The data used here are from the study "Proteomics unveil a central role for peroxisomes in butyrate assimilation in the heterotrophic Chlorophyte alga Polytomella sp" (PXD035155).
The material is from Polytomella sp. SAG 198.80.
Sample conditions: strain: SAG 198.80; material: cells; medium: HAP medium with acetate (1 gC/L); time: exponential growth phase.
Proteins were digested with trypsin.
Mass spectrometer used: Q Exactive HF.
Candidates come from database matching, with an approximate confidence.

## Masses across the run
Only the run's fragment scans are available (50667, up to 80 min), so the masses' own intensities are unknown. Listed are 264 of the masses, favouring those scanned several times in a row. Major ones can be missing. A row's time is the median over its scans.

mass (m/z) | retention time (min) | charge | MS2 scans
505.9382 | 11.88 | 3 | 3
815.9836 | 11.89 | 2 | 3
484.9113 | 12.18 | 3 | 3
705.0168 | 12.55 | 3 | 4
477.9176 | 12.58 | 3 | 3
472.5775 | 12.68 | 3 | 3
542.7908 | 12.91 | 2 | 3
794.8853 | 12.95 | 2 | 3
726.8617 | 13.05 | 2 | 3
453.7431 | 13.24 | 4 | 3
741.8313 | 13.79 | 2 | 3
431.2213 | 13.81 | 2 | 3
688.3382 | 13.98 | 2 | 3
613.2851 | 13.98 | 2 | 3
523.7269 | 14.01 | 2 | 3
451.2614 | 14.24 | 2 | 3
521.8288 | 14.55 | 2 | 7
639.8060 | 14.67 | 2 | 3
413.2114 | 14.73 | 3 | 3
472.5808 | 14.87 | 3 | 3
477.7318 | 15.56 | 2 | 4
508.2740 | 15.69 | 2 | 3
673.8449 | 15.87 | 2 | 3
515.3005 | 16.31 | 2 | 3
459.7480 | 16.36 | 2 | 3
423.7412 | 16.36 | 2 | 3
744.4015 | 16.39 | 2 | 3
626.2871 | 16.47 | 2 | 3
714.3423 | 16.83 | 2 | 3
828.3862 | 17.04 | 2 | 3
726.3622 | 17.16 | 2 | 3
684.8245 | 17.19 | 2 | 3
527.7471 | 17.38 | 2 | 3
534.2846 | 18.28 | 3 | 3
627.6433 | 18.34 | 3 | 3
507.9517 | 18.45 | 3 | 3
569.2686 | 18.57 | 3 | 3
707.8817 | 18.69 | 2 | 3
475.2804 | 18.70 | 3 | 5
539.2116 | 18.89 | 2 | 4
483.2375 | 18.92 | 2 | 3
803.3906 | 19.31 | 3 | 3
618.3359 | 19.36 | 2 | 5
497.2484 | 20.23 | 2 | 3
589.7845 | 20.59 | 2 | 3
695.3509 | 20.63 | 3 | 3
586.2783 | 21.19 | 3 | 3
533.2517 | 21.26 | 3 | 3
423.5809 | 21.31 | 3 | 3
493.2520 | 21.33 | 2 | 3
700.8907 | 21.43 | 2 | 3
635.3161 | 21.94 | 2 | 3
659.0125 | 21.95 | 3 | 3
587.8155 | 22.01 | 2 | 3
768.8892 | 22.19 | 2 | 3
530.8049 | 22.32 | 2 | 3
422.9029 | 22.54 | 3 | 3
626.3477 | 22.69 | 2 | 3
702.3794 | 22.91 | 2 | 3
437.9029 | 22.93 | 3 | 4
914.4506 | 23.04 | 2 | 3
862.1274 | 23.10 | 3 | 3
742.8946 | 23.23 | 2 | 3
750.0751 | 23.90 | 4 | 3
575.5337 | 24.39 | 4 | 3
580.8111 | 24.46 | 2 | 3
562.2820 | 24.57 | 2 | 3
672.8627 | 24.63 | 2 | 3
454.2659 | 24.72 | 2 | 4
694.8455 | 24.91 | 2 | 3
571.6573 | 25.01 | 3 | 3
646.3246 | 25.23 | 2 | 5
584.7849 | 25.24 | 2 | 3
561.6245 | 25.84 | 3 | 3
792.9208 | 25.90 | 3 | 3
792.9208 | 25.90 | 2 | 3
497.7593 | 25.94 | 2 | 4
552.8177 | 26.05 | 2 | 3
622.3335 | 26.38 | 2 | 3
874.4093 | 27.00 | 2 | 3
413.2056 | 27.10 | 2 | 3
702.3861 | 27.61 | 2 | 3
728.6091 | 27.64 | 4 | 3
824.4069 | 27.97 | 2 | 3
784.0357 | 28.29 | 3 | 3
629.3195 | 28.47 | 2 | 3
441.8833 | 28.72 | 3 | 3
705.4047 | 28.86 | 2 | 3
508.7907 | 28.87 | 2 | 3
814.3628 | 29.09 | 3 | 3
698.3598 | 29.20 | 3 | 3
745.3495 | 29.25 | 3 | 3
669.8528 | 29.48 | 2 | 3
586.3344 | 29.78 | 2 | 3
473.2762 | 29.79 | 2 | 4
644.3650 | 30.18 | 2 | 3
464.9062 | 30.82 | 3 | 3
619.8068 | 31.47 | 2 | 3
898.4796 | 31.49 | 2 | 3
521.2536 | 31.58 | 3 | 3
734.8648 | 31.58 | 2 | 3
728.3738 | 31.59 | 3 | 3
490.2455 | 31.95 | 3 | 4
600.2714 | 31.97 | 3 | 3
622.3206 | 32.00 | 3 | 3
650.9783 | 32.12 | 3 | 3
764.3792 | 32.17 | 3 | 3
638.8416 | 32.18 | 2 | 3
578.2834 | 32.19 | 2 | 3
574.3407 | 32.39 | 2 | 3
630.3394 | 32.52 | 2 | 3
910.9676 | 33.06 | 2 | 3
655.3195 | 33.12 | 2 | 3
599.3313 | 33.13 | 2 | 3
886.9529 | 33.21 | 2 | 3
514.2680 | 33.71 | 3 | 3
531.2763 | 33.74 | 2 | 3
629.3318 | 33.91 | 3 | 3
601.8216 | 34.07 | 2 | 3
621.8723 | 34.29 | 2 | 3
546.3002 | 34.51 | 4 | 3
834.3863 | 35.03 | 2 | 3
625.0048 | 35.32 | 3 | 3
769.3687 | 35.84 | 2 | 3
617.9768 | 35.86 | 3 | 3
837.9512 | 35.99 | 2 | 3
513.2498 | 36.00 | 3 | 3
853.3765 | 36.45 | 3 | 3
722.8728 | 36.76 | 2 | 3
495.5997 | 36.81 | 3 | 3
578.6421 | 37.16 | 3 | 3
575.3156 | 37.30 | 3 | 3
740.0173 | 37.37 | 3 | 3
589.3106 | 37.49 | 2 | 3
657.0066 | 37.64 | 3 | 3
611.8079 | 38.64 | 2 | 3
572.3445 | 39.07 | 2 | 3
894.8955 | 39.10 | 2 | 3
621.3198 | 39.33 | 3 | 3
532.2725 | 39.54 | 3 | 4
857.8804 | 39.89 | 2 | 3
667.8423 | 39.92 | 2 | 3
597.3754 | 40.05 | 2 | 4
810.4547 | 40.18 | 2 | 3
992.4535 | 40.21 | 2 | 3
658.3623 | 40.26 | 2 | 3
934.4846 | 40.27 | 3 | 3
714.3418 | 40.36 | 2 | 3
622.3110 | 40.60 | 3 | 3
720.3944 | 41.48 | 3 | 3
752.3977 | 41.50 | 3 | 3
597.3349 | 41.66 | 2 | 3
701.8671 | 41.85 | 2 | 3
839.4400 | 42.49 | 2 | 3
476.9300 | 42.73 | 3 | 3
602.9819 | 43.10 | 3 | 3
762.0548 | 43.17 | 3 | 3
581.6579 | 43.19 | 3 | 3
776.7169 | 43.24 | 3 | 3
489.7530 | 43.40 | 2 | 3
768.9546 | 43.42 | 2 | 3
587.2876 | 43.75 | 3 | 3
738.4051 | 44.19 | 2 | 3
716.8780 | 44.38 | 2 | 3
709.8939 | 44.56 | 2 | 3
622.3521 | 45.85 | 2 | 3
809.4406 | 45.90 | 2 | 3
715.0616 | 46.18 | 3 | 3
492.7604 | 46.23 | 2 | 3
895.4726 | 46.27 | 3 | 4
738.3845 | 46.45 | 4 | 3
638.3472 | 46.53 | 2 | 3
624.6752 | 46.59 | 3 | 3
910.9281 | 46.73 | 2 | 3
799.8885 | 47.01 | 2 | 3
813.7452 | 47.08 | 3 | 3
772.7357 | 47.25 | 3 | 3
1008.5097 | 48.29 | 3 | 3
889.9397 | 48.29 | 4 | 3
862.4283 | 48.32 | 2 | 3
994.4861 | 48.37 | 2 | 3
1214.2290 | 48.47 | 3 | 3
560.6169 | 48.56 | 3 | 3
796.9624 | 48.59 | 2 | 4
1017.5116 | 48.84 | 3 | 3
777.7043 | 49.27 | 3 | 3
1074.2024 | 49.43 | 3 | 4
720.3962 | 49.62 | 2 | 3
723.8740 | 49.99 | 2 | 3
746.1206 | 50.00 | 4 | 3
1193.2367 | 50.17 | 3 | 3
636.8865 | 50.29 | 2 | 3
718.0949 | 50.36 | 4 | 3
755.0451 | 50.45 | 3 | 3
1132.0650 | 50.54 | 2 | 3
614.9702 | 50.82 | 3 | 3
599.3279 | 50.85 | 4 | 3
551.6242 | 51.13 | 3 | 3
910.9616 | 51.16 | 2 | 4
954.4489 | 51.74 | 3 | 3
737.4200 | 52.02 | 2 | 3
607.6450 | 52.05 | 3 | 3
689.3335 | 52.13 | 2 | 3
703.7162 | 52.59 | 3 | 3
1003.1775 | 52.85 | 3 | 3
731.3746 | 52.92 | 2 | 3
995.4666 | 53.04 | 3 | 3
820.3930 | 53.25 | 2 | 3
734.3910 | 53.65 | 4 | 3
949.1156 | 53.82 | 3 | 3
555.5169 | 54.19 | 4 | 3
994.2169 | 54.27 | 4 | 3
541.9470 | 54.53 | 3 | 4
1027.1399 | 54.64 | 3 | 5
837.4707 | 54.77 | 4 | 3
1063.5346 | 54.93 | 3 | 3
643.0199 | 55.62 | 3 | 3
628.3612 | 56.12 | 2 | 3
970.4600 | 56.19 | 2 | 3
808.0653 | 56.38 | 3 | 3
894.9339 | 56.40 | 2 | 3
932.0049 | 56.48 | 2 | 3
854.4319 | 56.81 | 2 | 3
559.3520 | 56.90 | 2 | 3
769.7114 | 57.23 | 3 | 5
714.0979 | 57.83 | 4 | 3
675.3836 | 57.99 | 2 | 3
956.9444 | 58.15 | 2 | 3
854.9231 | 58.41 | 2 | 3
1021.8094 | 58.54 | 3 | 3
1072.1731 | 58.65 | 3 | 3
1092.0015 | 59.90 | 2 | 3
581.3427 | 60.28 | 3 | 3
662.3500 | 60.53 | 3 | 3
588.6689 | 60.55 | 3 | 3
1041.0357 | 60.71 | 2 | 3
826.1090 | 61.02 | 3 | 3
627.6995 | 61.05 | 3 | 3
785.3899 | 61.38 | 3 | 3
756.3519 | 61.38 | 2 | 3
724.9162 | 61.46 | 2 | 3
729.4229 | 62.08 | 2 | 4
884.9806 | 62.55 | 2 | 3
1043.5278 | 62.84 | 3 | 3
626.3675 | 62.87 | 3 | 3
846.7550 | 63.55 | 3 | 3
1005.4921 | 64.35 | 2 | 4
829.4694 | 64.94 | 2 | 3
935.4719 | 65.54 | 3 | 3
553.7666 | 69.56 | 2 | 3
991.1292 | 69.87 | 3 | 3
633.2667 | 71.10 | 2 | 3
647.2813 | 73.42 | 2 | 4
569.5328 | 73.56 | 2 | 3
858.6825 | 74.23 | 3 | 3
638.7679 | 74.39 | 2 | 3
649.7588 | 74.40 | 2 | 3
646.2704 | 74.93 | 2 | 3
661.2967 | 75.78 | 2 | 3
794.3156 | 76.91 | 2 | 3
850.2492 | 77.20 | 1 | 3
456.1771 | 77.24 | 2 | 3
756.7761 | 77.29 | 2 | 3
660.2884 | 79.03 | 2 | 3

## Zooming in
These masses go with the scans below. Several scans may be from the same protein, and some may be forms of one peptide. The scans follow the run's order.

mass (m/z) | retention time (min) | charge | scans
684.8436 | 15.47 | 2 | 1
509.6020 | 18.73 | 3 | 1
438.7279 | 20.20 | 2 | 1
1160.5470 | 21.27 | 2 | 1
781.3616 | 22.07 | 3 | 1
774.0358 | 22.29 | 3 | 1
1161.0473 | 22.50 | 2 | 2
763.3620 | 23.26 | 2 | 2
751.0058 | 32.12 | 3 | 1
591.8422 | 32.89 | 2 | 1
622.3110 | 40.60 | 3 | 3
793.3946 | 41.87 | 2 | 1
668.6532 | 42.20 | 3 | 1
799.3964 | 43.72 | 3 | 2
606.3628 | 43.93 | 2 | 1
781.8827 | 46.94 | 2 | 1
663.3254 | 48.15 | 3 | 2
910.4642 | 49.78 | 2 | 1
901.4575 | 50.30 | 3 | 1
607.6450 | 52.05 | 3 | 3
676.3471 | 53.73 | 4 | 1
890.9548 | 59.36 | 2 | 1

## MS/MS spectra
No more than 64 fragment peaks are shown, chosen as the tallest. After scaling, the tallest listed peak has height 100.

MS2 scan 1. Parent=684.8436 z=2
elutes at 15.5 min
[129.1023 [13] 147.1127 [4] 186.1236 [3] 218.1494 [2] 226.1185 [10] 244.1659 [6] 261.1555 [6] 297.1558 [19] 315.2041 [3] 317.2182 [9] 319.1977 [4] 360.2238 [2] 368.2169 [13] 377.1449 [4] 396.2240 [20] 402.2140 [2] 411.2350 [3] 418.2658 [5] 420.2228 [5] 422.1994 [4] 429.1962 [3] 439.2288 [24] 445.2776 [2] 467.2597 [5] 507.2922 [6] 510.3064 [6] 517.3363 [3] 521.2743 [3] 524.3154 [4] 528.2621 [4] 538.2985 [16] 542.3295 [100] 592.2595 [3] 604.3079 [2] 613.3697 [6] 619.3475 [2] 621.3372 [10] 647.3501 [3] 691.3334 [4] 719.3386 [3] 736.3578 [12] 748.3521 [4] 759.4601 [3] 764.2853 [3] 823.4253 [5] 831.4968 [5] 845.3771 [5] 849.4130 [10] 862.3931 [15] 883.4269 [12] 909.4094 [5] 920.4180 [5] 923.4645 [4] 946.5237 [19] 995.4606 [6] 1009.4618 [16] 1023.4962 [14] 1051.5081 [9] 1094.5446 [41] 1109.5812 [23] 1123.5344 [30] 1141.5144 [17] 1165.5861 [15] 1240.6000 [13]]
Fragment assignments: 129.10 y1-H2O; 147.11 y1; 315.20 b3; 360.22 y3; 736.36 y7-H2O; 1009.46 b9; 1123.53 b10; 1141.51 y10; 1240.60 y11
Peptide call: KVSYHGSSYNVK
Confidence: 98%

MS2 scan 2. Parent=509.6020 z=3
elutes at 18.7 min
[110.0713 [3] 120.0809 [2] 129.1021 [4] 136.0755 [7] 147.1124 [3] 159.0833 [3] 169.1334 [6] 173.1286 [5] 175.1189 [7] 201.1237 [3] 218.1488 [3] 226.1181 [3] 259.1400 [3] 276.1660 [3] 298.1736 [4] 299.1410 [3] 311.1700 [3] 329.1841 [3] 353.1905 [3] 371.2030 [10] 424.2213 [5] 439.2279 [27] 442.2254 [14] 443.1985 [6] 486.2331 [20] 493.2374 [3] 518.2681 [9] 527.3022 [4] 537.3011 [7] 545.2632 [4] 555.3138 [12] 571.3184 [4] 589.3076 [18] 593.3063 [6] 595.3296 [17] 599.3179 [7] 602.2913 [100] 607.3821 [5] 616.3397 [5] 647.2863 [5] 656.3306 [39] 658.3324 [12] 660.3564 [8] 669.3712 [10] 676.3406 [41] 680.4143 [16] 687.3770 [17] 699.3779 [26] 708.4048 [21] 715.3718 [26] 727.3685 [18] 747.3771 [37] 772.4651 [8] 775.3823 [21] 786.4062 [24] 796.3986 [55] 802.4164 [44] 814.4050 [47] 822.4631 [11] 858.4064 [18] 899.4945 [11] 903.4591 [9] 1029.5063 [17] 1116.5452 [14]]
Fragment assignments: 110.07 imm(H); 120.08 imm(F); 129.10 y1-H2O; 147.11 y1; 298.17 b3; 353.19 y3-H2O; 371.20 y3; 442.23 internal-PSLSG; 518.27 y4; 537.30 b6-H2O; 555.31 b6; 589.31 y5; 602.29 internal-PQASAF; 658.33 y6-H2O; 676.34 y6; 747.38 y7; 858.41 y8-NH3; 1029.51 y10; 1116.55 y11
Peptide call: IPSLSGPQASAFHSK
Confidence: 99%

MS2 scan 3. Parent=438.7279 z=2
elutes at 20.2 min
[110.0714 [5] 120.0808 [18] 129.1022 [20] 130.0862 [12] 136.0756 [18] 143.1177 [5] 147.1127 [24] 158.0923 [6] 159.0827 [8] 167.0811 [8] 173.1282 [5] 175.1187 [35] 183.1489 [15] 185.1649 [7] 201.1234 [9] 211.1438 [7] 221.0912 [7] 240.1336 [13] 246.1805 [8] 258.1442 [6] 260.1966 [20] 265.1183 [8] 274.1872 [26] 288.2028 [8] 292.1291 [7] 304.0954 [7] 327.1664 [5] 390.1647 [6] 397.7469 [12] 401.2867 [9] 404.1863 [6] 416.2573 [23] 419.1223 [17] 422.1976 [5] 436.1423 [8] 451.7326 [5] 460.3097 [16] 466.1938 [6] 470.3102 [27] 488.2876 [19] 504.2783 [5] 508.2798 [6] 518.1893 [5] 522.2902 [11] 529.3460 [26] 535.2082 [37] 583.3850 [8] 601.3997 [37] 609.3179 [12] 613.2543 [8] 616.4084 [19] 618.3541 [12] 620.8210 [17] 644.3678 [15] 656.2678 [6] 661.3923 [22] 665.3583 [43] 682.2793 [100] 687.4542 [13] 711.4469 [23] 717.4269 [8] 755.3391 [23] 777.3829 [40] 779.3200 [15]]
Fragment assignments: 129.10 y1-H2O; 130.09 y1-NH3; 147.11 y1; 260.20 y2; 518.19 b5; 777.38 y7
Peptide call: VDGMDVLK
Confidence: 90%

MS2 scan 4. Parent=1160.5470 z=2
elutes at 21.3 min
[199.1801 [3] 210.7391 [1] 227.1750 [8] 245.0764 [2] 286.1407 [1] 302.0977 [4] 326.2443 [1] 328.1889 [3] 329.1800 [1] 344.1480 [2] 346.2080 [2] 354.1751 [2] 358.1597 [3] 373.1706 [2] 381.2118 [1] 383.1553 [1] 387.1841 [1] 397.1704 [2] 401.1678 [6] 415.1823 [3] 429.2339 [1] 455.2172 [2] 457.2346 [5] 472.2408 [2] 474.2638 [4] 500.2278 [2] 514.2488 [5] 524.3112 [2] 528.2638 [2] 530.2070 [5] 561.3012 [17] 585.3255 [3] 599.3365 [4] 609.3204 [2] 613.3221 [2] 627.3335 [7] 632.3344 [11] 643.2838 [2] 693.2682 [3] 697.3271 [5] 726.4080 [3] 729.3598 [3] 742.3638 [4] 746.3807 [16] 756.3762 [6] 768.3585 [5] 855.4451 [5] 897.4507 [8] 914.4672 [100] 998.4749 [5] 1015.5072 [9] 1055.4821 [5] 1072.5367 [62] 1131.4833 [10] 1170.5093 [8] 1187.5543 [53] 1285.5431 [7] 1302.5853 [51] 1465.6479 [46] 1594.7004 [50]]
Fragment assignments: 199.18 a2; 227.18 b2; 245.08 internal-DE; 286.14 internal-EGV; 302.10 internal-DEG; 326.24 b3; 328.19 internal-LVD; 329.18 y3-NH3; 346.21 y3; 354.18 internal-PANA; 401.17 internal-VDEG; 415.18 internal-EGVE; 457.23 y4-NH3; 474.26 y4; 528.26 y11-NH3^2; 561.30 y5; 599.34 a6; 609.32 b6-H2O; 627.33 b6; 632.33 y6; 643.28 y13-NH3^2; 726.41 b7; 729.36 y7-NH3; 746.38 y7; 855.45 b8; 897.45 y9-NH3; 914.47 y9; 998.47 y10-NH3; 1015.51 y10; 1072.54 y11; 1187.55 y12; 1285.54 y13-NH3; 1302.59 y13; 1465.65 y14; 1594.70 y15
Peptide call: ILVDEGVEYDDGTPANASQQAK
Confidence: 99%

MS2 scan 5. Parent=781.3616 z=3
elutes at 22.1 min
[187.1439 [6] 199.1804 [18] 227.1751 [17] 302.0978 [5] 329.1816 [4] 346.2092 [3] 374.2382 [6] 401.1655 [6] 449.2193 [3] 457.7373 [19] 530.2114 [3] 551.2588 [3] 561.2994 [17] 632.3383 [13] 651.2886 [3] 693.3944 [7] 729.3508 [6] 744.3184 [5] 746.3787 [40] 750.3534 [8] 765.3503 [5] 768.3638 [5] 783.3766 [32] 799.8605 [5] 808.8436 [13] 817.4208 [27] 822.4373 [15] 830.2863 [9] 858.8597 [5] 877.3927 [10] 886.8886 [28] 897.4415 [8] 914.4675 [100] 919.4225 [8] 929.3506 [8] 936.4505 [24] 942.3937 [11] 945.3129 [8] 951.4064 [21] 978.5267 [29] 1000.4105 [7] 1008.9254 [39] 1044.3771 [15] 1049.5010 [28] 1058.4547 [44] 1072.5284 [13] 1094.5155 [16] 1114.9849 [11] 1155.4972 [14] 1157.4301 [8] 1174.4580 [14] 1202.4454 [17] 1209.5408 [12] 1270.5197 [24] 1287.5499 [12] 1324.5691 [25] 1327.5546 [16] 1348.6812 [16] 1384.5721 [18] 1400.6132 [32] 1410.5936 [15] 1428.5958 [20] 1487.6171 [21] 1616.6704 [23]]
Against scan 4, the neutral mass is about 21.98 Da heavier. Recurring here: that scan's b2, y3, y5, y6, y7, y9 and y11. Shifted by that mass: scan 4's y12 to 1209.54, y13 to 1324.57, y14 to 1487.62, y15 to 1616.67.
Fragment assignments: 199.18 a2; 227.18 b2; 302.10 internal-DEG; 329.18 y3-NH3; 346.21 y3; 401.17 internal-VDEG; 449.22 y9-NH3^2; 457.74 y9^2; 561.30 y5; 632.34 y6; 729.35 y7-NH3; 744.32 y14^2; 746.38 y7; 808.84 y15^2; 817.42 y8; 886.89 y17^2; 897.44 y9-NH3; 914.47 y9; 942.39 y18-H2O^2; 951.41 y18^2; 1000.41 y19-NH3^2; 1008.93 y19^2; 1058.45 y20^2; 1072.53 y11; 1114.98 y21^2; 1209.54 y12; 1270.52 b11; 1324.57 y13; 1327.55 b12; 1400.61 a13; 1410.59 b13-H2O; 1428.60 b13; 1487.62 y14; 1616.67 y15
Peptide call: ILVDEGVEYDDGTPANASQQAK + a sodium ion in place of a proton (+21.982 Da) (site open)
Confidence: 90%

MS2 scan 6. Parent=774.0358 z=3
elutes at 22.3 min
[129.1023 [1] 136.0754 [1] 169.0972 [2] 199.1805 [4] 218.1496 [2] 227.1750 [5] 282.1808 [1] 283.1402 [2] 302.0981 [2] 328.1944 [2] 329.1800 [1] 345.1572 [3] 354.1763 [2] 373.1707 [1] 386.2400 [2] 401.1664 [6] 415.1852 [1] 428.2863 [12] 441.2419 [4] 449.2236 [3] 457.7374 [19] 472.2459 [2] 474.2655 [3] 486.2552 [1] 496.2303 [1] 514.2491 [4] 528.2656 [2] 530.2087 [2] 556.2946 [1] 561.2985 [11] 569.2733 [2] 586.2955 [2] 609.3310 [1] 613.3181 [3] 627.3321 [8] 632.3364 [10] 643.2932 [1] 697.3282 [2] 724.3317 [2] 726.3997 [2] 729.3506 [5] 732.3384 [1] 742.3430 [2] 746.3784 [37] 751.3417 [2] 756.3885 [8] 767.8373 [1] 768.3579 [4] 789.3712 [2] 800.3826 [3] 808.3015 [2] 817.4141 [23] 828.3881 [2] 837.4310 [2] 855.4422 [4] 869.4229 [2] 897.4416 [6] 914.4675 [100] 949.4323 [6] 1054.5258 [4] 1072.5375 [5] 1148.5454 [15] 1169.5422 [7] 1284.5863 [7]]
The same neutral mass as scan 4, at another charge. The peaks in common include scan 4's b7, b8, y4, y5, y6, y7, y9 and y11.
Fragment assignments: 129.10 y1-H2O; 136.08 imm(Y); 169.10 internal-PA; 199.18 a2; 218.15 y2; 227.18 b2; 283.14 internal-PAN; 302.10 internal-DEG; 329.18 y3-NH3; 354.18 internal-PANA; 401.17 internal-VDEG; 449.22 y9-NH3^2; 457.74 y9^2; 474.27 y4; 561.30 y5; 627.33 b6; 632.34 y6; 724.33 y14-H2O^2; 726.40 b7; 729.35 y7-NH3; 746.38 y7; 768.36 precursor-NH3^3; 800.38 y8-NH3; 817.41 y8; 837.43 b8-H2O; 855.44 b8; 897.44 y9-NH3; 914.47 y9; 1054.53 y11-H2O; 1072.54 y11; 1169.54 y12-H2O; 1284.59 y13-H2O
Peptide call: ILVDEGVEYDDGTPANASQQAK
Confidence: 99%

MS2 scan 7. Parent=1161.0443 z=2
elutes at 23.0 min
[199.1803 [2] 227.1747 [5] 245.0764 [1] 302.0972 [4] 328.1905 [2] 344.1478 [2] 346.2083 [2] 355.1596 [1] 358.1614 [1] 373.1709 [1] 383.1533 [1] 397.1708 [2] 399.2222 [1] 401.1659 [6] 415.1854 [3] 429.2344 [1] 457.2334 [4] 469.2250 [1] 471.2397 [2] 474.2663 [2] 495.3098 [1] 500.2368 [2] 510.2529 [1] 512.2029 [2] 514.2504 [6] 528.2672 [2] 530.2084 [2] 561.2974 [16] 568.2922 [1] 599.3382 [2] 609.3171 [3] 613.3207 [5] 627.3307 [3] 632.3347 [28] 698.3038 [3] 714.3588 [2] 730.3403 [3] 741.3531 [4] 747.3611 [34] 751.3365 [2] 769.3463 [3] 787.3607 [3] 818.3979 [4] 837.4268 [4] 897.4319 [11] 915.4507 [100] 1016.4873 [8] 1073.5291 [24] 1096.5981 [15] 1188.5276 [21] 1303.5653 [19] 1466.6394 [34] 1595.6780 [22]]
Compared with scan 6, the neutral mass is about 0.99 Da heavier. Shared peaks include scan 6's b2, b6, y4, y5 and y6. Shifted by that mass: scan 6's y7 to 747.36, y8 to 818.40, y9 to 915.45, y11 to 1073.53.
Fragment assignments: 199.18 a2; 227.17 b2; 245.08 internal-DE; 302.10 internal-DEG; 346.21 y3; 355.16 internal-PAN[Deamidated]A; 401.17 internal-VDEG; 474.27 y4; 561.30 y5; 599.34 a6; 609.32 b6-H2O; 627.33 b6; 632.33 y6; 730.34 y7-NH3; 747.36 y7; 818.40 y8; 837.43 b8-H2O; 897.43 y9-H2O; 915.45 y9; 1073.53 y11; 1303.57 y13; 1466.64 y14; 1595.68 y15
Peptide call: ILVDEGVEYDDGTPAN[Deamidated]ASQQAK
Confidence: 99%

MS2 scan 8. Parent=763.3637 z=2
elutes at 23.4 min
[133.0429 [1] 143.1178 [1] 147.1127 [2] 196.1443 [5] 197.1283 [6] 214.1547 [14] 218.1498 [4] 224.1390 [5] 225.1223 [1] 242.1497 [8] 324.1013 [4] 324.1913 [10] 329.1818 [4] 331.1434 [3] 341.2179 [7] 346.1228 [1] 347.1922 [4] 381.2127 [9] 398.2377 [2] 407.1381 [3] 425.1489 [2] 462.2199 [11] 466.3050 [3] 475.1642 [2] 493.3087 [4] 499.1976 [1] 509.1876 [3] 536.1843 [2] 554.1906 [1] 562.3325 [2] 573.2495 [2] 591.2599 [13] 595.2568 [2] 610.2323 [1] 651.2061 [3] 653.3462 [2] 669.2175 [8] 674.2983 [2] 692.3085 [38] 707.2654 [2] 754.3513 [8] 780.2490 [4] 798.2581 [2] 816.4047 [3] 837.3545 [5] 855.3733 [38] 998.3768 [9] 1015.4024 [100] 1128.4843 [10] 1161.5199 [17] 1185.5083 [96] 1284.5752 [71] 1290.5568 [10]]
Fragment assignments: 133.04 imm(C(cam)); 147.11 y1; 214.15 a2; 218.15 y2; 224.14 b2-H2O; 225.12 b2-NH3; 242.15 b2; 324.10 internal-C[Carbamidomethyl]Y; 324.19 b3-NH3; 329.18 y3-H2O; 331.14 internal-GIC[Carbamidomethyl]; 341.22 b3; 346.12 internal-TED; 347.19 y3; 381.21 b4-NH3; 398.24 b4; 407.14 internal-C[Carbamidomethyl]YT-H2O; 425.15 internal-C[Carbamidomethyl]YT; 462.22 y4; 475.16 internal-TEDE; 493.31 b5-H2O; 499.20 y8-H2O^2; 509.19 internal-YTED; 554.19 internal-C[Carbamidomethyl]YTE; 573.25 y5-H2O; 591.26 y5; 653.35 b6-H2O; 674.30 y6-H2O; 692.31 y6; 754.35 precursor-H2O^2; 816.40 b7-H2O; 837.35 y7-H2O; 855.37 y7; 998.38 y8-NH3; 1015.40 y8; 1128.48 y9; 1161.52 b10-H2O; 1185.51 y10; 1284.58 y11; 1290.56 b11-H2O
Peptide call: QLVGIC[Carbamidomethyl]YTEDEAK
Confidence: 99%

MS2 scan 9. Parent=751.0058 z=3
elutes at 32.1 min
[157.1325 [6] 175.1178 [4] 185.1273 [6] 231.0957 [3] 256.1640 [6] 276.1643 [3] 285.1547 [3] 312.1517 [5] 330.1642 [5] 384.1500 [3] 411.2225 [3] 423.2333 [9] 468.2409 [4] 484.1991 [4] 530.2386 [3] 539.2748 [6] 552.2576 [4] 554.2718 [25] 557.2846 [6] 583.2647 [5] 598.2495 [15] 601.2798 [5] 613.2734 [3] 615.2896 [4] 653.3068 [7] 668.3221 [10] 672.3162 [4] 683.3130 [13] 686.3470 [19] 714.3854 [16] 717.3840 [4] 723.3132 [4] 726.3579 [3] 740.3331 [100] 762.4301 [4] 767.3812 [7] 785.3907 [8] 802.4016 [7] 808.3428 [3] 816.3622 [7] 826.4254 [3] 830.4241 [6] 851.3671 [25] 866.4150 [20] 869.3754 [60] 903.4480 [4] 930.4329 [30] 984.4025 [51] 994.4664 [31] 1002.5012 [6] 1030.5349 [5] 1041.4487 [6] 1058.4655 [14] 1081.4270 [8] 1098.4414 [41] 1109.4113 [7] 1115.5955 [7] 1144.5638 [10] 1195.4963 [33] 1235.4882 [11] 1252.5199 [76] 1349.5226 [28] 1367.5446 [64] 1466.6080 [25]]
Fragment assignments: 157.13 a2; 175.12 y1; 185.13 b2; 231.10 internal-ET; 256.16 b3; 276.16 y2; 312.15 internal-TEV-H2O; 330.16 internal-TEV; 384.15 internal-DGPN; 423.23 y3; 539.27 b6-H2O; 554.27 y4; 557.28 b6; 598.25 y10^2; 668.32 b7-H2O; 683.31 y5; 723.31 y6-NH3; 740.33 y6; 767.38 b8-H2O; 785.39 b8; 851.37 y7-H2O; 869.38 y7; 984.40 y8; 1081.43 y9-NH3; 1098.44 y9; 1195.50 y10; 1235.49 y11-NH3; 1252.52 y11; 1349.52 y12-H2O; 1367.54 y12; 1466.61 y13
Peptide call: ALAAETEVVDGPNDEGEMFTR
Confidence: 99%

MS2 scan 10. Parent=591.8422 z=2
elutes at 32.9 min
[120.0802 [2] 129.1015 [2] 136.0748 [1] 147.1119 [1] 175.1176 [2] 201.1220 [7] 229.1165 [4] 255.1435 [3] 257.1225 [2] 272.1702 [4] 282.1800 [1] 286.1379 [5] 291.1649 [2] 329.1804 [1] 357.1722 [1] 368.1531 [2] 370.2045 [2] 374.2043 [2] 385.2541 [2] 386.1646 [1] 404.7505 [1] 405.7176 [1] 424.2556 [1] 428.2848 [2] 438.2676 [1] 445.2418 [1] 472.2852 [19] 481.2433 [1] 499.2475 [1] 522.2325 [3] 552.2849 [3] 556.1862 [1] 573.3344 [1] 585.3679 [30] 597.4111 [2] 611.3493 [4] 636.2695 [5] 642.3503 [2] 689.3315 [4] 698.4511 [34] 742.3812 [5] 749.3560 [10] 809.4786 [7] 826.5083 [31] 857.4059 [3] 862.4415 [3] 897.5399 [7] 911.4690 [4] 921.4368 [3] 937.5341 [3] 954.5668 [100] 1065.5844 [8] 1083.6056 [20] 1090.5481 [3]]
Fragment assignments: 175.12 y1; 201.12 a2; 229.12 b2; 255.14 y2-NH3; 257.12 internal-GAQ; 272.17 y2; 286.14 b3; 329.18 a4; 357.17 b4; 370.20 internal-GAQL; 385.25 y3; 386.16 internal-EGAQ; 404.75 y7-H2O^2; 472.29 y4; 585.37 y5; 698.45 y6; 809.48 y7-NH3; 826.51 y7; 897.54 y8; 937.53 y9-NH3; 954.57 y9; 1083.61 y10
Peptide call: VEGAQLLSLPR
Confidence: 99%
Probable co-eluting peptide: TPAGDKLDLILNC[Carbamidomethyl]ASGK, charge 3, m/z 591.64; its peaks: 147.11 y1; 291.16 y3; 522.23 y5; 636.27 y6; 749.36 y7; 862.44 y8; 1090.55 y10

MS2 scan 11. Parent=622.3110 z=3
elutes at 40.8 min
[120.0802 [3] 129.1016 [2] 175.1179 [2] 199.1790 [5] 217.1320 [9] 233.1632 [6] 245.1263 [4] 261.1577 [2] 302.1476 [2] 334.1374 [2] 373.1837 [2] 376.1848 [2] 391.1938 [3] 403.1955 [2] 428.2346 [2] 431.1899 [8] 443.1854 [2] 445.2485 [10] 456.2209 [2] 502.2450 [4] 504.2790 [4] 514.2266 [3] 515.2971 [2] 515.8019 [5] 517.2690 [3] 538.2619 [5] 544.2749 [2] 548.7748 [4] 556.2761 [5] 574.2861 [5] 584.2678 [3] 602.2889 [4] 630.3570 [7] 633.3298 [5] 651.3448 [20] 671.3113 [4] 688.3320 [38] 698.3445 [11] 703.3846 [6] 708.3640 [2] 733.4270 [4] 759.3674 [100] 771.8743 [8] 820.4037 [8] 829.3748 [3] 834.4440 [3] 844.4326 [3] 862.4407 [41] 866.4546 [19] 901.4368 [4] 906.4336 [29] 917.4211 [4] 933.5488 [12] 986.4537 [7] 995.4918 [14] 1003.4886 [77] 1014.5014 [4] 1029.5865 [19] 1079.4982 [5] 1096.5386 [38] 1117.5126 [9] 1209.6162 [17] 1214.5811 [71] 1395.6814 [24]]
Fragment assignments: 120.08 imm(F); 175.12 y1; 217.13 internal-FP-CO; 233.16 a2; 245.13 internal-FP; 261.16 b2; 376.18 b3; 391.19 internal-FDK; 443.19 internal-ANEQ; 445.25 y4; 456.22 internal-FPNP; 502.25 y9^2; 504.28 b4; 538.26 internal-FDKF; 556.28 y5-H2O; 574.29 y5; 633.33 b5-H2O; 651.34 b5; 671.31 y6-NH3; 688.33 y6; 759.37 y7; 834.44 a7; 844.43 b7-H2O; 862.44 b7; 906.43 y8; 986.45 y9-NH3; 1003.49 y9; 1214.58 y11
Peptide call: LFDKFPNPFANEQAAR
Confidence: 99%
Probable co-eluting peptide: IIPFGEITEYEKEGLK, charge 3, m/z 622.66; its peaks: 866.45 y7; 995.49 y8; 1096.54 y9; 1395.68 y12

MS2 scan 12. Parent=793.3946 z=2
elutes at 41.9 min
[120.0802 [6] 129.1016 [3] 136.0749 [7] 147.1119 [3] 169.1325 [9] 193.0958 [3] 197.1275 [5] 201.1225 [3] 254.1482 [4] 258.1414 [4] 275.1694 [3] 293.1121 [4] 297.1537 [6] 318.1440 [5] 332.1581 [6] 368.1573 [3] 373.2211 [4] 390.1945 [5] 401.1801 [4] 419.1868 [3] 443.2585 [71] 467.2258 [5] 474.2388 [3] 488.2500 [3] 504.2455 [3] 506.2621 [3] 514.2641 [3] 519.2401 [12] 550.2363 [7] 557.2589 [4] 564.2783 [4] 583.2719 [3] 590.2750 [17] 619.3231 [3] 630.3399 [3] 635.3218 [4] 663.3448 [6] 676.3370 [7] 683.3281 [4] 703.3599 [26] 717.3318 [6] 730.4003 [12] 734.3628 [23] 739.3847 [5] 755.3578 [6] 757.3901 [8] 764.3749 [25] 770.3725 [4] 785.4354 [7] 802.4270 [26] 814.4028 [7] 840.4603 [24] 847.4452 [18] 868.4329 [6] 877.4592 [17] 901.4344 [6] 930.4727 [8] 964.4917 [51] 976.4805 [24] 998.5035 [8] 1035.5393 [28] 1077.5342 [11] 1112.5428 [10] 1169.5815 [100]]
Fragment assignments: 120.08 imm(F); 129.10 y1-H2O; 136.07 imm(Y); 147.11 y1; 193.10 a2; 254.15 internal-PVG; 258.14 y2-H2O; 318.14 b3; 368.16 internal-GFY; 390.19 y3; 467.23 internal-VGFY; 474.24 b5; 519.24 y4; 564.28 internal-PVGFY; 590.28 y5; 663.34 internal-PVGFYV; 703.36 y6; 802.43 y7; 1169.58 y10
Peptide call: GYPVGFYVLAENEK
Confidence: 99%

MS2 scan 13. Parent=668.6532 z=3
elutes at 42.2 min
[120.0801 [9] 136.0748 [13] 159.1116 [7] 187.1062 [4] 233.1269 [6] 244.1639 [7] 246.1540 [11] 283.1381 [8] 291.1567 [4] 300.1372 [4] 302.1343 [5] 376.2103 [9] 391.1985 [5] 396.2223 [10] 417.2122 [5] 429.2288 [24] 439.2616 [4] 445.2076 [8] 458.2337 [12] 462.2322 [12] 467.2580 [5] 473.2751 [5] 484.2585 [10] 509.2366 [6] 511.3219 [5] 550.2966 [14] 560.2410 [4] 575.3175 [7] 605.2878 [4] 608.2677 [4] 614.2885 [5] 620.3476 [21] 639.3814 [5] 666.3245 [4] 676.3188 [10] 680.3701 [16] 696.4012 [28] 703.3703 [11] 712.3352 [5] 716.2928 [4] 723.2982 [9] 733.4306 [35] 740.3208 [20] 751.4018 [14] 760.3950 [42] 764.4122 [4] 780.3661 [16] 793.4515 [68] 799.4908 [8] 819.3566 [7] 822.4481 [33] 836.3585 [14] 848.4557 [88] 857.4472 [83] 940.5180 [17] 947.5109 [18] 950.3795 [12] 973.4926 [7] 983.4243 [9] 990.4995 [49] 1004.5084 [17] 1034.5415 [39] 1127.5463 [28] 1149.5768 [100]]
Fragment assignments: 120.08 imm(F); 136.07 imm(Y); 244.16 y2; 283.14 internal-PGGA; 391.20 y3; 396.22 internal-PGGAI; 429.23 y9^2; 445.21 b4-H2O; 462.23 y4; 467.26 internal-PGGAIA; 511.32 y5-CH4SO; 575.32 y5; 608.27 b5-H2O; 639.38 y7-CH4SO; 696.40 y8-CH4SO; 703.37 y7; 723.30 b6-NH3; 740.32 b6; 760.40 y8; 793.45 y9-CH4SO; 819.36 b7-H2O; 857.45 y9; 940.52 y10-CH4SO; 1004.51 y10
Peptide call: EGLYYNPYFPGGAIAM[Oxidation]PK
Confidence: 99%

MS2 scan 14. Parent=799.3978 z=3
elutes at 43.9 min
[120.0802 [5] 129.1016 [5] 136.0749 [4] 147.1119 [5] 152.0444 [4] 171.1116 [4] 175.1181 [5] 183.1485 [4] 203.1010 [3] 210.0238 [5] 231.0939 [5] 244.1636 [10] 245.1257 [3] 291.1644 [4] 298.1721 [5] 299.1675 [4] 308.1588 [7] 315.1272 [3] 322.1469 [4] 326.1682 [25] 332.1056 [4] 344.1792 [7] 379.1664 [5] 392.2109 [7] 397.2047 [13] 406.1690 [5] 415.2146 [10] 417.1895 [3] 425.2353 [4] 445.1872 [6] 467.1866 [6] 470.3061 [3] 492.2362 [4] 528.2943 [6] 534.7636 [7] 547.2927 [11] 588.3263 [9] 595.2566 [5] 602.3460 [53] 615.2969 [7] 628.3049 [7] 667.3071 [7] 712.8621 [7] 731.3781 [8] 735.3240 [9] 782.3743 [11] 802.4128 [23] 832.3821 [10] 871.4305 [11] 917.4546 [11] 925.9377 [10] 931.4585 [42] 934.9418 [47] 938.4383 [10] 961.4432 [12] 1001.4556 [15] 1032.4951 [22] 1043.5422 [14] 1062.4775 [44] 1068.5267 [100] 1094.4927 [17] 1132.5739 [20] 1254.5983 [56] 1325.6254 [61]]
Fragment assignments: 129.10 y1-H2O; 147.11 y1; 171.11 internal-VA; 203.10 a2; 231.09 b2; 291.16 y3; 326.17 b3-H2O; 332.11 internal-ESD; 344.18 b3; 392.21 y4; 397.20 b4-H2O; 415.21 b4; 445.19 internal-IESD; 467.19 internal-HEAE; 528.29 b5; 534.76 y10^2; 602.35 y6; 712.86 y13^2; 731.38 y7; 802.41 y8; 925.94 y17-H2O^2; 931.46 y9; 934.94 y17^2; 1068.53 y10; 1254.60 y11; 1325.63 y12
Peptide call: ETIAIESDLVAWHEAEPLTGSK
Confidence: 99%

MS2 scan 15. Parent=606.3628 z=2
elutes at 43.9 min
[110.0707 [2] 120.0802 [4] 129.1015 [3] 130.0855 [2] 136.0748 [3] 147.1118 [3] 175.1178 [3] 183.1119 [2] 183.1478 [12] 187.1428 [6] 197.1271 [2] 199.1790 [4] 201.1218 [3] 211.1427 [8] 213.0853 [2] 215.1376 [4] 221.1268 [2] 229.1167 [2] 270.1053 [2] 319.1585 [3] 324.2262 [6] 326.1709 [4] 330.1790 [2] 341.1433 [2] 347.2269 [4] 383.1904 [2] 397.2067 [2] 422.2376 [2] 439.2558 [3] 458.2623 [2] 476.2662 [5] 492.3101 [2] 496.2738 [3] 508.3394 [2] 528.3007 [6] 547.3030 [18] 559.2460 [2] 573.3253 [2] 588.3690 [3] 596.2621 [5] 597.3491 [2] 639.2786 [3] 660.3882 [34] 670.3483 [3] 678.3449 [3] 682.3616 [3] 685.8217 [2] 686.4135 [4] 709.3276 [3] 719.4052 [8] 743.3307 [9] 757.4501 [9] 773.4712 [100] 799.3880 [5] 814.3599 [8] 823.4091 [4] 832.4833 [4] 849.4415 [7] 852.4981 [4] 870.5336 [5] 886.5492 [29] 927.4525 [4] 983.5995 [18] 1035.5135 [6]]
Fragment assignments: 129.10 y1-H2O; 130.09 y1-NH3; 147.11 y1; 183.15 internal-PI-CO; 201.12 a2; 211.14 internal-PI; 213.09 internal-DP; 229.12 b2; 324.23 internal-PIL; 326.17 b3; 347.23 y3; 439.26 b4; 458.26 y4-H2O; 476.27 y4; 492.31 y9^2; 547.30 y5; 597.35 precursor-H2O^2; 660.39 y6; 773.47 y7; 886.55 y8; 983.60 y9
Peptide call: LDPILLAETVK
Confidence: 99%

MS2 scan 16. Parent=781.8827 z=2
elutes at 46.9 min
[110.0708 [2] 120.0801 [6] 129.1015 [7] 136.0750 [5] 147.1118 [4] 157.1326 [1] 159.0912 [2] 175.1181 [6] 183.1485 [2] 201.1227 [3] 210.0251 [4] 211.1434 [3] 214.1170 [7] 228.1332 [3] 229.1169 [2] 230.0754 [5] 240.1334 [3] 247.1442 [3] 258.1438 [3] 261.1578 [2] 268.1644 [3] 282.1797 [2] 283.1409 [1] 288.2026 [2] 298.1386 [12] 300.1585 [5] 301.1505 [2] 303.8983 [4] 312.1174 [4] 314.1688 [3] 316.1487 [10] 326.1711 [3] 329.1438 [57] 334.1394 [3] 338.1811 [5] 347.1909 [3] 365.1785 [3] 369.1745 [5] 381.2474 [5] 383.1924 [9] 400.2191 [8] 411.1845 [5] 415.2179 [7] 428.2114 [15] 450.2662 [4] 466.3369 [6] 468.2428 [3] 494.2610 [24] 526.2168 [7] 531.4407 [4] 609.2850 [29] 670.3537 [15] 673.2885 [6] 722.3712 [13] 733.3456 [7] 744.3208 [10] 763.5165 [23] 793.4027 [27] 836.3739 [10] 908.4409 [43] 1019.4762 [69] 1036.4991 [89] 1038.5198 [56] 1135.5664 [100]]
Fragment assignments: 120.08 imm(F); 129.10 y1-H2O; 147.11 y1; 201.12 internal-ID-CO; 214.12 b2; 228.13 internal-VQ; 229.12 internal-ID; 230.08 internal-ND; 258.14 y2-H2O; 301.15 a3; 312.12 b3-NH3; 314.17 internal-DVV; 329.14 b3; 334.14 internal-DFA; 347.19 y3; 400.22 a4; 411.18 b4-NH3; 428.21 b4; 494.26 y4; 609.29 y5; 722.37 y6; 793.40 y7; 908.44 y8; 1019.48 y9-NH3; 1036.50 y9; 1135.57 y10
Peptide call: VNDVVQDAIDFAEK
Confidence: 99%

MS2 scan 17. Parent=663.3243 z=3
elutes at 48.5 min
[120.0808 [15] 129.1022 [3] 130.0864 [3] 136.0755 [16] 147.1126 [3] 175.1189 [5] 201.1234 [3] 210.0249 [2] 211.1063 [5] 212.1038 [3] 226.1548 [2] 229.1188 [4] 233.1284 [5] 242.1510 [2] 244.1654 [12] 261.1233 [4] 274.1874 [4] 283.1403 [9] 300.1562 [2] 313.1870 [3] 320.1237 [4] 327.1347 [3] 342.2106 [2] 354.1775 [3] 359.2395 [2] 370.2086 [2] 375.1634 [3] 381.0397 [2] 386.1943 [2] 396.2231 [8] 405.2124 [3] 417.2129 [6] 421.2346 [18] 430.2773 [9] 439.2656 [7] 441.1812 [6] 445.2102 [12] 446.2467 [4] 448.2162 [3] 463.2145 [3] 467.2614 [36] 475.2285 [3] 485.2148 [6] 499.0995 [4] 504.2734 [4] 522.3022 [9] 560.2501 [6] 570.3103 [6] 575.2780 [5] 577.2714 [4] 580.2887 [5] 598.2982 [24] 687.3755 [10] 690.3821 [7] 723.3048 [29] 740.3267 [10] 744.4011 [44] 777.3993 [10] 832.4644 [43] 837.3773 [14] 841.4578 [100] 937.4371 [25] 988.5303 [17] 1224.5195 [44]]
Relative to scan 13, this peptide measures about 15.99 Da lighter. Shared peaks include that scan's b6 and y2. Shifted by that mass, divided by the ion's charge: that scan's y4 to 446.25, y7 to 687.38, y8 to 744.40, y9 to 841.46, y9^2 to 421.23.
Fragment assignments: 120.08 imm(F); 129.10 y1-H2O; 130.09 y1-NH3; 136.08 imm(Y); 147.11 y1; 212.10 internal-NP; 226.15 y2-H2O; 233.13 internal-PY-CO; 242.15 internal-GAI; 244.17 y2; 261.12 internal-PY; 283.14 internal-PGGA; 300.16 b3; 313.19 internal-GAIA; 327.13 internal-YY; 375.16 internal-YNP; 396.22 internal-PGGAI; 421.23 y9^2; 445.21 b4-H2O; 446.25 y4; 463.21 b4; 467.26 internal-PGGAIA; 687.38 y7; 723.30 b6-NH3; 740.33 b6; 744.40 y8; 837.38 b7; 841.46 y9; 988.53 y10
Peptide call: EGLYYNPYFPGGAIAMPK
Confidence: 99%

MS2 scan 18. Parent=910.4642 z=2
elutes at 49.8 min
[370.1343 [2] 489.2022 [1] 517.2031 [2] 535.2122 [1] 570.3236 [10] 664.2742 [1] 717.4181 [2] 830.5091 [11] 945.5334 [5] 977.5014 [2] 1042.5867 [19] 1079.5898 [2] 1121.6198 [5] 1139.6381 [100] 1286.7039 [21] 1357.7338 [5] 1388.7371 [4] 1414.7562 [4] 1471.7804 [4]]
Fragment assignments: 517.20 b6-NH3; 570.32 y11^2; 664.27 b7-NH3; 717.42 y7; 830.51 y8; 945.53 y9; 1042.59 y10; 1121.62 y11-H2O; 1139.64 y11; 1286.70 y12; 1357.73 y13; 1414.76 y14; 1471.78 y15
Peptide call: FSNGGAFPPDLSLITGAR
Confidence: 99%

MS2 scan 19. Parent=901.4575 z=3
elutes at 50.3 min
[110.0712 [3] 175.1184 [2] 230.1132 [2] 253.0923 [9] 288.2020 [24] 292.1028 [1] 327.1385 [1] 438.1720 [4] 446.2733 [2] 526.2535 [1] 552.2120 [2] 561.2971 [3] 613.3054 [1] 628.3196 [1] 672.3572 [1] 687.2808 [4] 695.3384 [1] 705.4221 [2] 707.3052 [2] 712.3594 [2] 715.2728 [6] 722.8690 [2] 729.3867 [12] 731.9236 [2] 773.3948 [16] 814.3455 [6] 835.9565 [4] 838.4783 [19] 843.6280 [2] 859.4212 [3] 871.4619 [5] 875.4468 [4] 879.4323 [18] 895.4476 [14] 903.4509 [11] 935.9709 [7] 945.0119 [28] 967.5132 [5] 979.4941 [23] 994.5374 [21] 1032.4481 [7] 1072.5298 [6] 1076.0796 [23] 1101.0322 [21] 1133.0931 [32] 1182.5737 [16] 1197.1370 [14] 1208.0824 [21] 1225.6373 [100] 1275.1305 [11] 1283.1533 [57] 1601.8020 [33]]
Fragment assignments: 110.07 imm(H); 175.12 y1; 253.09 b2; 288.20 y2; 292.10 b3-H2O; 438.17 b4; 552.21 b5; 672.36 y12^2; 687.28 a6; 715.27 b6; 722.87 y13^2; 814.35 b7; 835.96 y15^2; 838.48 y8; 859.42 b15-H2O^2; 895.45 precursor-H2O^3; 945.01 y17^2; 967.51 y9; 994.54 y18^2; 1032.45 b9; 1076.08 y19^2; 1133.09 y20^2; 1197.14 y21^2; 1208.08 b22^2; 1225.64 y22^2; 1283.15 y23^2
Peptide call: HDGQNYVFALLTGYREPPAGIDIR
Confidence: 99%

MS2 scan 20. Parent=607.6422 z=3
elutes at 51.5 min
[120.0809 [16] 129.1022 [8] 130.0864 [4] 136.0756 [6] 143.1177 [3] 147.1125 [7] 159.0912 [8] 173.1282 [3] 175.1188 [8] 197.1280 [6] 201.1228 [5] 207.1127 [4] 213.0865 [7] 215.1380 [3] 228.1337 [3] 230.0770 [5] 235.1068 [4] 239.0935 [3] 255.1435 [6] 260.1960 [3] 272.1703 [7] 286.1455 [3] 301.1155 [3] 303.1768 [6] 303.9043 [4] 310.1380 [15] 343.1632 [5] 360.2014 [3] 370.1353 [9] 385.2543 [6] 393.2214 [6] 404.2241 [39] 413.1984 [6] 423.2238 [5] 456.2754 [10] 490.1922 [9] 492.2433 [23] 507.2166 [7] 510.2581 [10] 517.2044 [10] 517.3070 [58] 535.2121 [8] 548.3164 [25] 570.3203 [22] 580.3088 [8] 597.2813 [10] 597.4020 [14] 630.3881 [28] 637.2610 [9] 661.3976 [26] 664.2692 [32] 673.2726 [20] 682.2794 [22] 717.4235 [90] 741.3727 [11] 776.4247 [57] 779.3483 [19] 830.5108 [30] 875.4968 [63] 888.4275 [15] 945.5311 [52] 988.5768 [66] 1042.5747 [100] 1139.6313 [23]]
Compared with scan 18, this peptide measures about 0.99 Da heavier. Recurring here: that scan's y7, y8, y9, y10, y11 and y11^2.
Fragment assignments: 120.08 imm(F); 173.13 internal-LS-CO; 175.12 y1; 197.13 internal-IT-H2O; 201.12 internal-LS; 207.11 a2; 213.09 internal-PD; 215.14 internal-IT; 230.08 internal-N[Deamidated]GG; 235.11 b2; 286.15 y3-NH3; 301.12 internal-N[Deamidated]GGA; 303.18 y3; 310.14 internal-PPD; 404.22 y4; 413.20 internal-PDLS; 423.22 internal-PPDL; 507.22 a6; 517.20 b6-H2O; 517.31 y5; 535.21 b6; 570.32 y11^2; 630.39 y6; 664.27 b7-H2O; 682.28 b7; 717.42 y7; 830.51 y8; 945.53 y9; 1042.57 y10; 1139.63 y11
Peptide call: FSN[Deamidated]GGAFPPDLSLITGAR
Confidence: 95%

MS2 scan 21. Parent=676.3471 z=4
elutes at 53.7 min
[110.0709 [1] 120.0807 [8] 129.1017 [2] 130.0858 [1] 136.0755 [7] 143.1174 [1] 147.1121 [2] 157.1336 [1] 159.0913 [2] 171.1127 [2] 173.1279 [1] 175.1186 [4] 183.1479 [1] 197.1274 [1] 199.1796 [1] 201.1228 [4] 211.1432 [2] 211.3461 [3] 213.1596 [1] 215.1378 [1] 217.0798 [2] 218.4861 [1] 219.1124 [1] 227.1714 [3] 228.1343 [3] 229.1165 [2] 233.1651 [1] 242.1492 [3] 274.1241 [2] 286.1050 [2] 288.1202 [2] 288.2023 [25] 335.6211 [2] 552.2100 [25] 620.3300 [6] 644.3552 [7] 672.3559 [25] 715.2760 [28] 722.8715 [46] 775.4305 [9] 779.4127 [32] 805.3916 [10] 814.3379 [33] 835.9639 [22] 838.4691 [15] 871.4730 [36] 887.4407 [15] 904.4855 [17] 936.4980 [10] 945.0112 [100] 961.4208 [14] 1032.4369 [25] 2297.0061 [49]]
The same neutral mass as scan 19, at another charge, but 3 min later. The peaks in common include scan 19's b9, y1, y2, y8, y12^2, y13^2, y15^2 and y17^2.
Fragment assignments: 110.07 imm(H); 120.08 imm(F); 136.08 imm(Y); 143.12 internal-GI-CO; 171.11 internal-GI; 175.12 y1; 197.13 internal-LT-H2O; 199.18 internal-LL-CO; 201.12 internal-ID-CO; 215.14 internal-LT; 219.11 internal-FA; 227.17 internal-LL; 229.12 internal-ID; 242.15 internal-AGI; 288.20 y2; 552.21 b5; 644.36 y6; 672.36 y12^2; 715.28 b6; 722.87 y13^2; 779.41 y14^2; 814.34 b7; 835.96 y15^2; 838.47 y8; 871.47 y16^2; 936.50 y17-NH3^2; 945.01 y17^2; 961.42 b8; 1032.44 b9
Peptide call: HDGQNYVFALLTGYREPPAGIDIR
Confidence: 90%

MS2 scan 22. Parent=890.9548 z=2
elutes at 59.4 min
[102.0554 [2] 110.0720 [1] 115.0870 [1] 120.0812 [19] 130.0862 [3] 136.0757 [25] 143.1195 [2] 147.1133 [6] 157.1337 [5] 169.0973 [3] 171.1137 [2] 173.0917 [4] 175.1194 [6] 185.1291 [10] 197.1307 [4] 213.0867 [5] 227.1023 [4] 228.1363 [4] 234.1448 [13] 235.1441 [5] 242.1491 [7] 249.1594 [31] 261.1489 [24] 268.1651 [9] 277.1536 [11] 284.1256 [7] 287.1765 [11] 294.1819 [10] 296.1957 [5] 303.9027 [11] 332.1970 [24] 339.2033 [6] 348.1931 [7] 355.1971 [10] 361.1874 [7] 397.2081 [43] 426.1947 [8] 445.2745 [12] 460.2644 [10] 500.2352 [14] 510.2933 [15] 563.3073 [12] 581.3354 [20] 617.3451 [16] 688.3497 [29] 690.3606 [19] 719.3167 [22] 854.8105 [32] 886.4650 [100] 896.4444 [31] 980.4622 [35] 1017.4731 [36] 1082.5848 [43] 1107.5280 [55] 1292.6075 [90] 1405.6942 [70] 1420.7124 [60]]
Fragment assignments: 120.08 imm(F); 130.09 y1-NH3; 136.08 imm(Y); 147.11 y1; 157.13 a2; 185.13 b2; 234.14 y2; 332.20 b3; 348.19 internal-AIY; 397.21 y3; 510.29 y4; 581.34 y5; 886.47 y8; 1082.58 y10-CH4SO
Peptide call: ALFMTALM[Oxidation]TGFAIYSK
Confidence: 65%
Alternative assignments: ALFM[Oxidation]TALMTGFAIYSK [35%]

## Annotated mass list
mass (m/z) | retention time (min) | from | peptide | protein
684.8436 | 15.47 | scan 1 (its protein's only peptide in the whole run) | KVSYHGSSYNVK | Uncharacterized protein (A0A7S0UX21) (rests on one peptide)
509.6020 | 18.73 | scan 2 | IPSLSGPQASAFHSK | Transmembrane 9 superfamily member (A0A7S0VFI0)
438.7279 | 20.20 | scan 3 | VDGMDVLK | Pyruvate dehydrogenase E1 component subunit alpha (A0A7S0VE74)
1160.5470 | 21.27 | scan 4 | ILVDEGVEYDDGTPANASQQAK | Cytochrome c domain-containing protein (A0A7S0V9L0)
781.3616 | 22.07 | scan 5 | ILVDEGVEYDDGTPANASQQAK plus a sodium ion in place of a proton (+21.982 Da), site not determined | Cytochrome c domain-containing protein (A0A7S0V9L0)
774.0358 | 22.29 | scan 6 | ILVDEGVEYDDGTPANASQQAK | Cytochrome c domain-containing protein (A0A7S0V9L0)
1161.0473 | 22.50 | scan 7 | ILVDEGVEYDDGTPAN[Deamidated]ASQQAK | Cytochrome c domain-containing protein (A0A7S0V9L0)
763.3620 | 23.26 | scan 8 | QLVGIC[Carbamidomethyl]YTEDEAK | Cytochrome c domain-containing protein (A0A7S0V9L0)
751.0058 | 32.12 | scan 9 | ALAAETEVVDGPNDEGEMFTR | Cytochrome c domain-containing protein (A0A7S0V9L0)
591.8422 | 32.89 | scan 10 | VEGAQLLSLPR | Alpha-glucan water dikinase phosphohistidine-like domain-containing protein (A0A7S0VAE2)
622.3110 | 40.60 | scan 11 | LFDKFPNPFANEQAAR | Cytochrome c domain-containing protein (A0A7S0V9L0)
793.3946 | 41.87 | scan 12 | GYPVGFYVLAENEK | Transmembrane 9 superfamily member (A0A7S0VFI0)
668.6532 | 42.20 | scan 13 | EGLYYNPYFPGGAIAM[Oxidation]PK | Cytochrome c domain-containing protein (A0A7S0V9L0)
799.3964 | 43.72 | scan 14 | ETIAIESDLVAWHEAEPLTGSK | Alpha-glucan water dikinase phosphohistidine-like domain-containing protein (A0A7S0VAE2)
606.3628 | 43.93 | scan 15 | LDPILLAETVK | Alpha-glucan water dikinase phosphohistidine-like domain-containing protein (A0A7S0VAE2)
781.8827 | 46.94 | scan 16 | VNDVVQDAIDFAEK | Pyruvate dehydrogenase E1 component subunit alpha (A0A7S0VE74)
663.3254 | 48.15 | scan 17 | EGLYYNPYFPGGAIAMPK | Cytochrome c domain-containing protein (A0A7S0V9L0)
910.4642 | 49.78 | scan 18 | FSNGGAFPPDLSLITGAR | Cytochrome c domain-containing protein (A0A7S0V9L0)
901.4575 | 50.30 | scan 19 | HDGQNYVFALLTGYREPPAGIDIR | Cytochrome c domain-containing protein (A0A7S0V9L0)
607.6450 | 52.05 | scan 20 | FSN[Deamidated]GGAFPPDLSLITGAR | Cytochrome c domain-containing protein (A0A7S0V9L0)
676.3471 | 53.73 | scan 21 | HDGQNYVFALLTGYREPPAGIDIR | Cytochrome c domain-containing protein (A0A7S0V9L0)
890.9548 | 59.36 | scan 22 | ALFMTALM[Oxidation]TGFAIYSK (site uncertain) | Cytochrome c domain-containing protein (A0A7S0V9L0)

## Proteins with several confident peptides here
- Scans 2 and 12: 2 peptides of Transmembrane 9 superfamily member (PPAR00522_LOCUS17854, A0A7S0VFI0, Polytomella parva). These scans cover residues 104-118 and 155-168 of its 640 residues.
- Scans 3 and 16: 2 peptides of Pyruvate dehydrogenase E1 component subunit alpha (PPAR00522_LOCUS15336, A0A7S0VE74, Polytomella parva). These scans cover residues 301-308 and 387-400 of its 443 residues.
- Scans 4, 5, 6, 7, 8, 9, 11, 13, 17, 18, 19, 20, 21 and 22: 8 peptides of Cytochrome c domain-containing protein (PPAR00522_LOCUS13016, A0A7S0V9L0, Polytomella parva). These scans cover residues 118-151, 155-252 and 276-291 of its 309 residues.
- Scans 10, 14 and 15: 3 peptides of Alpha-glucan water dikinase phosphohistidine-like domain-containing protein (PPAR00522_LOCUS15302, A0A7S0VAE2, Polytomella parva). These scans cover residues 8-29 and 119-140 of its 231 residues.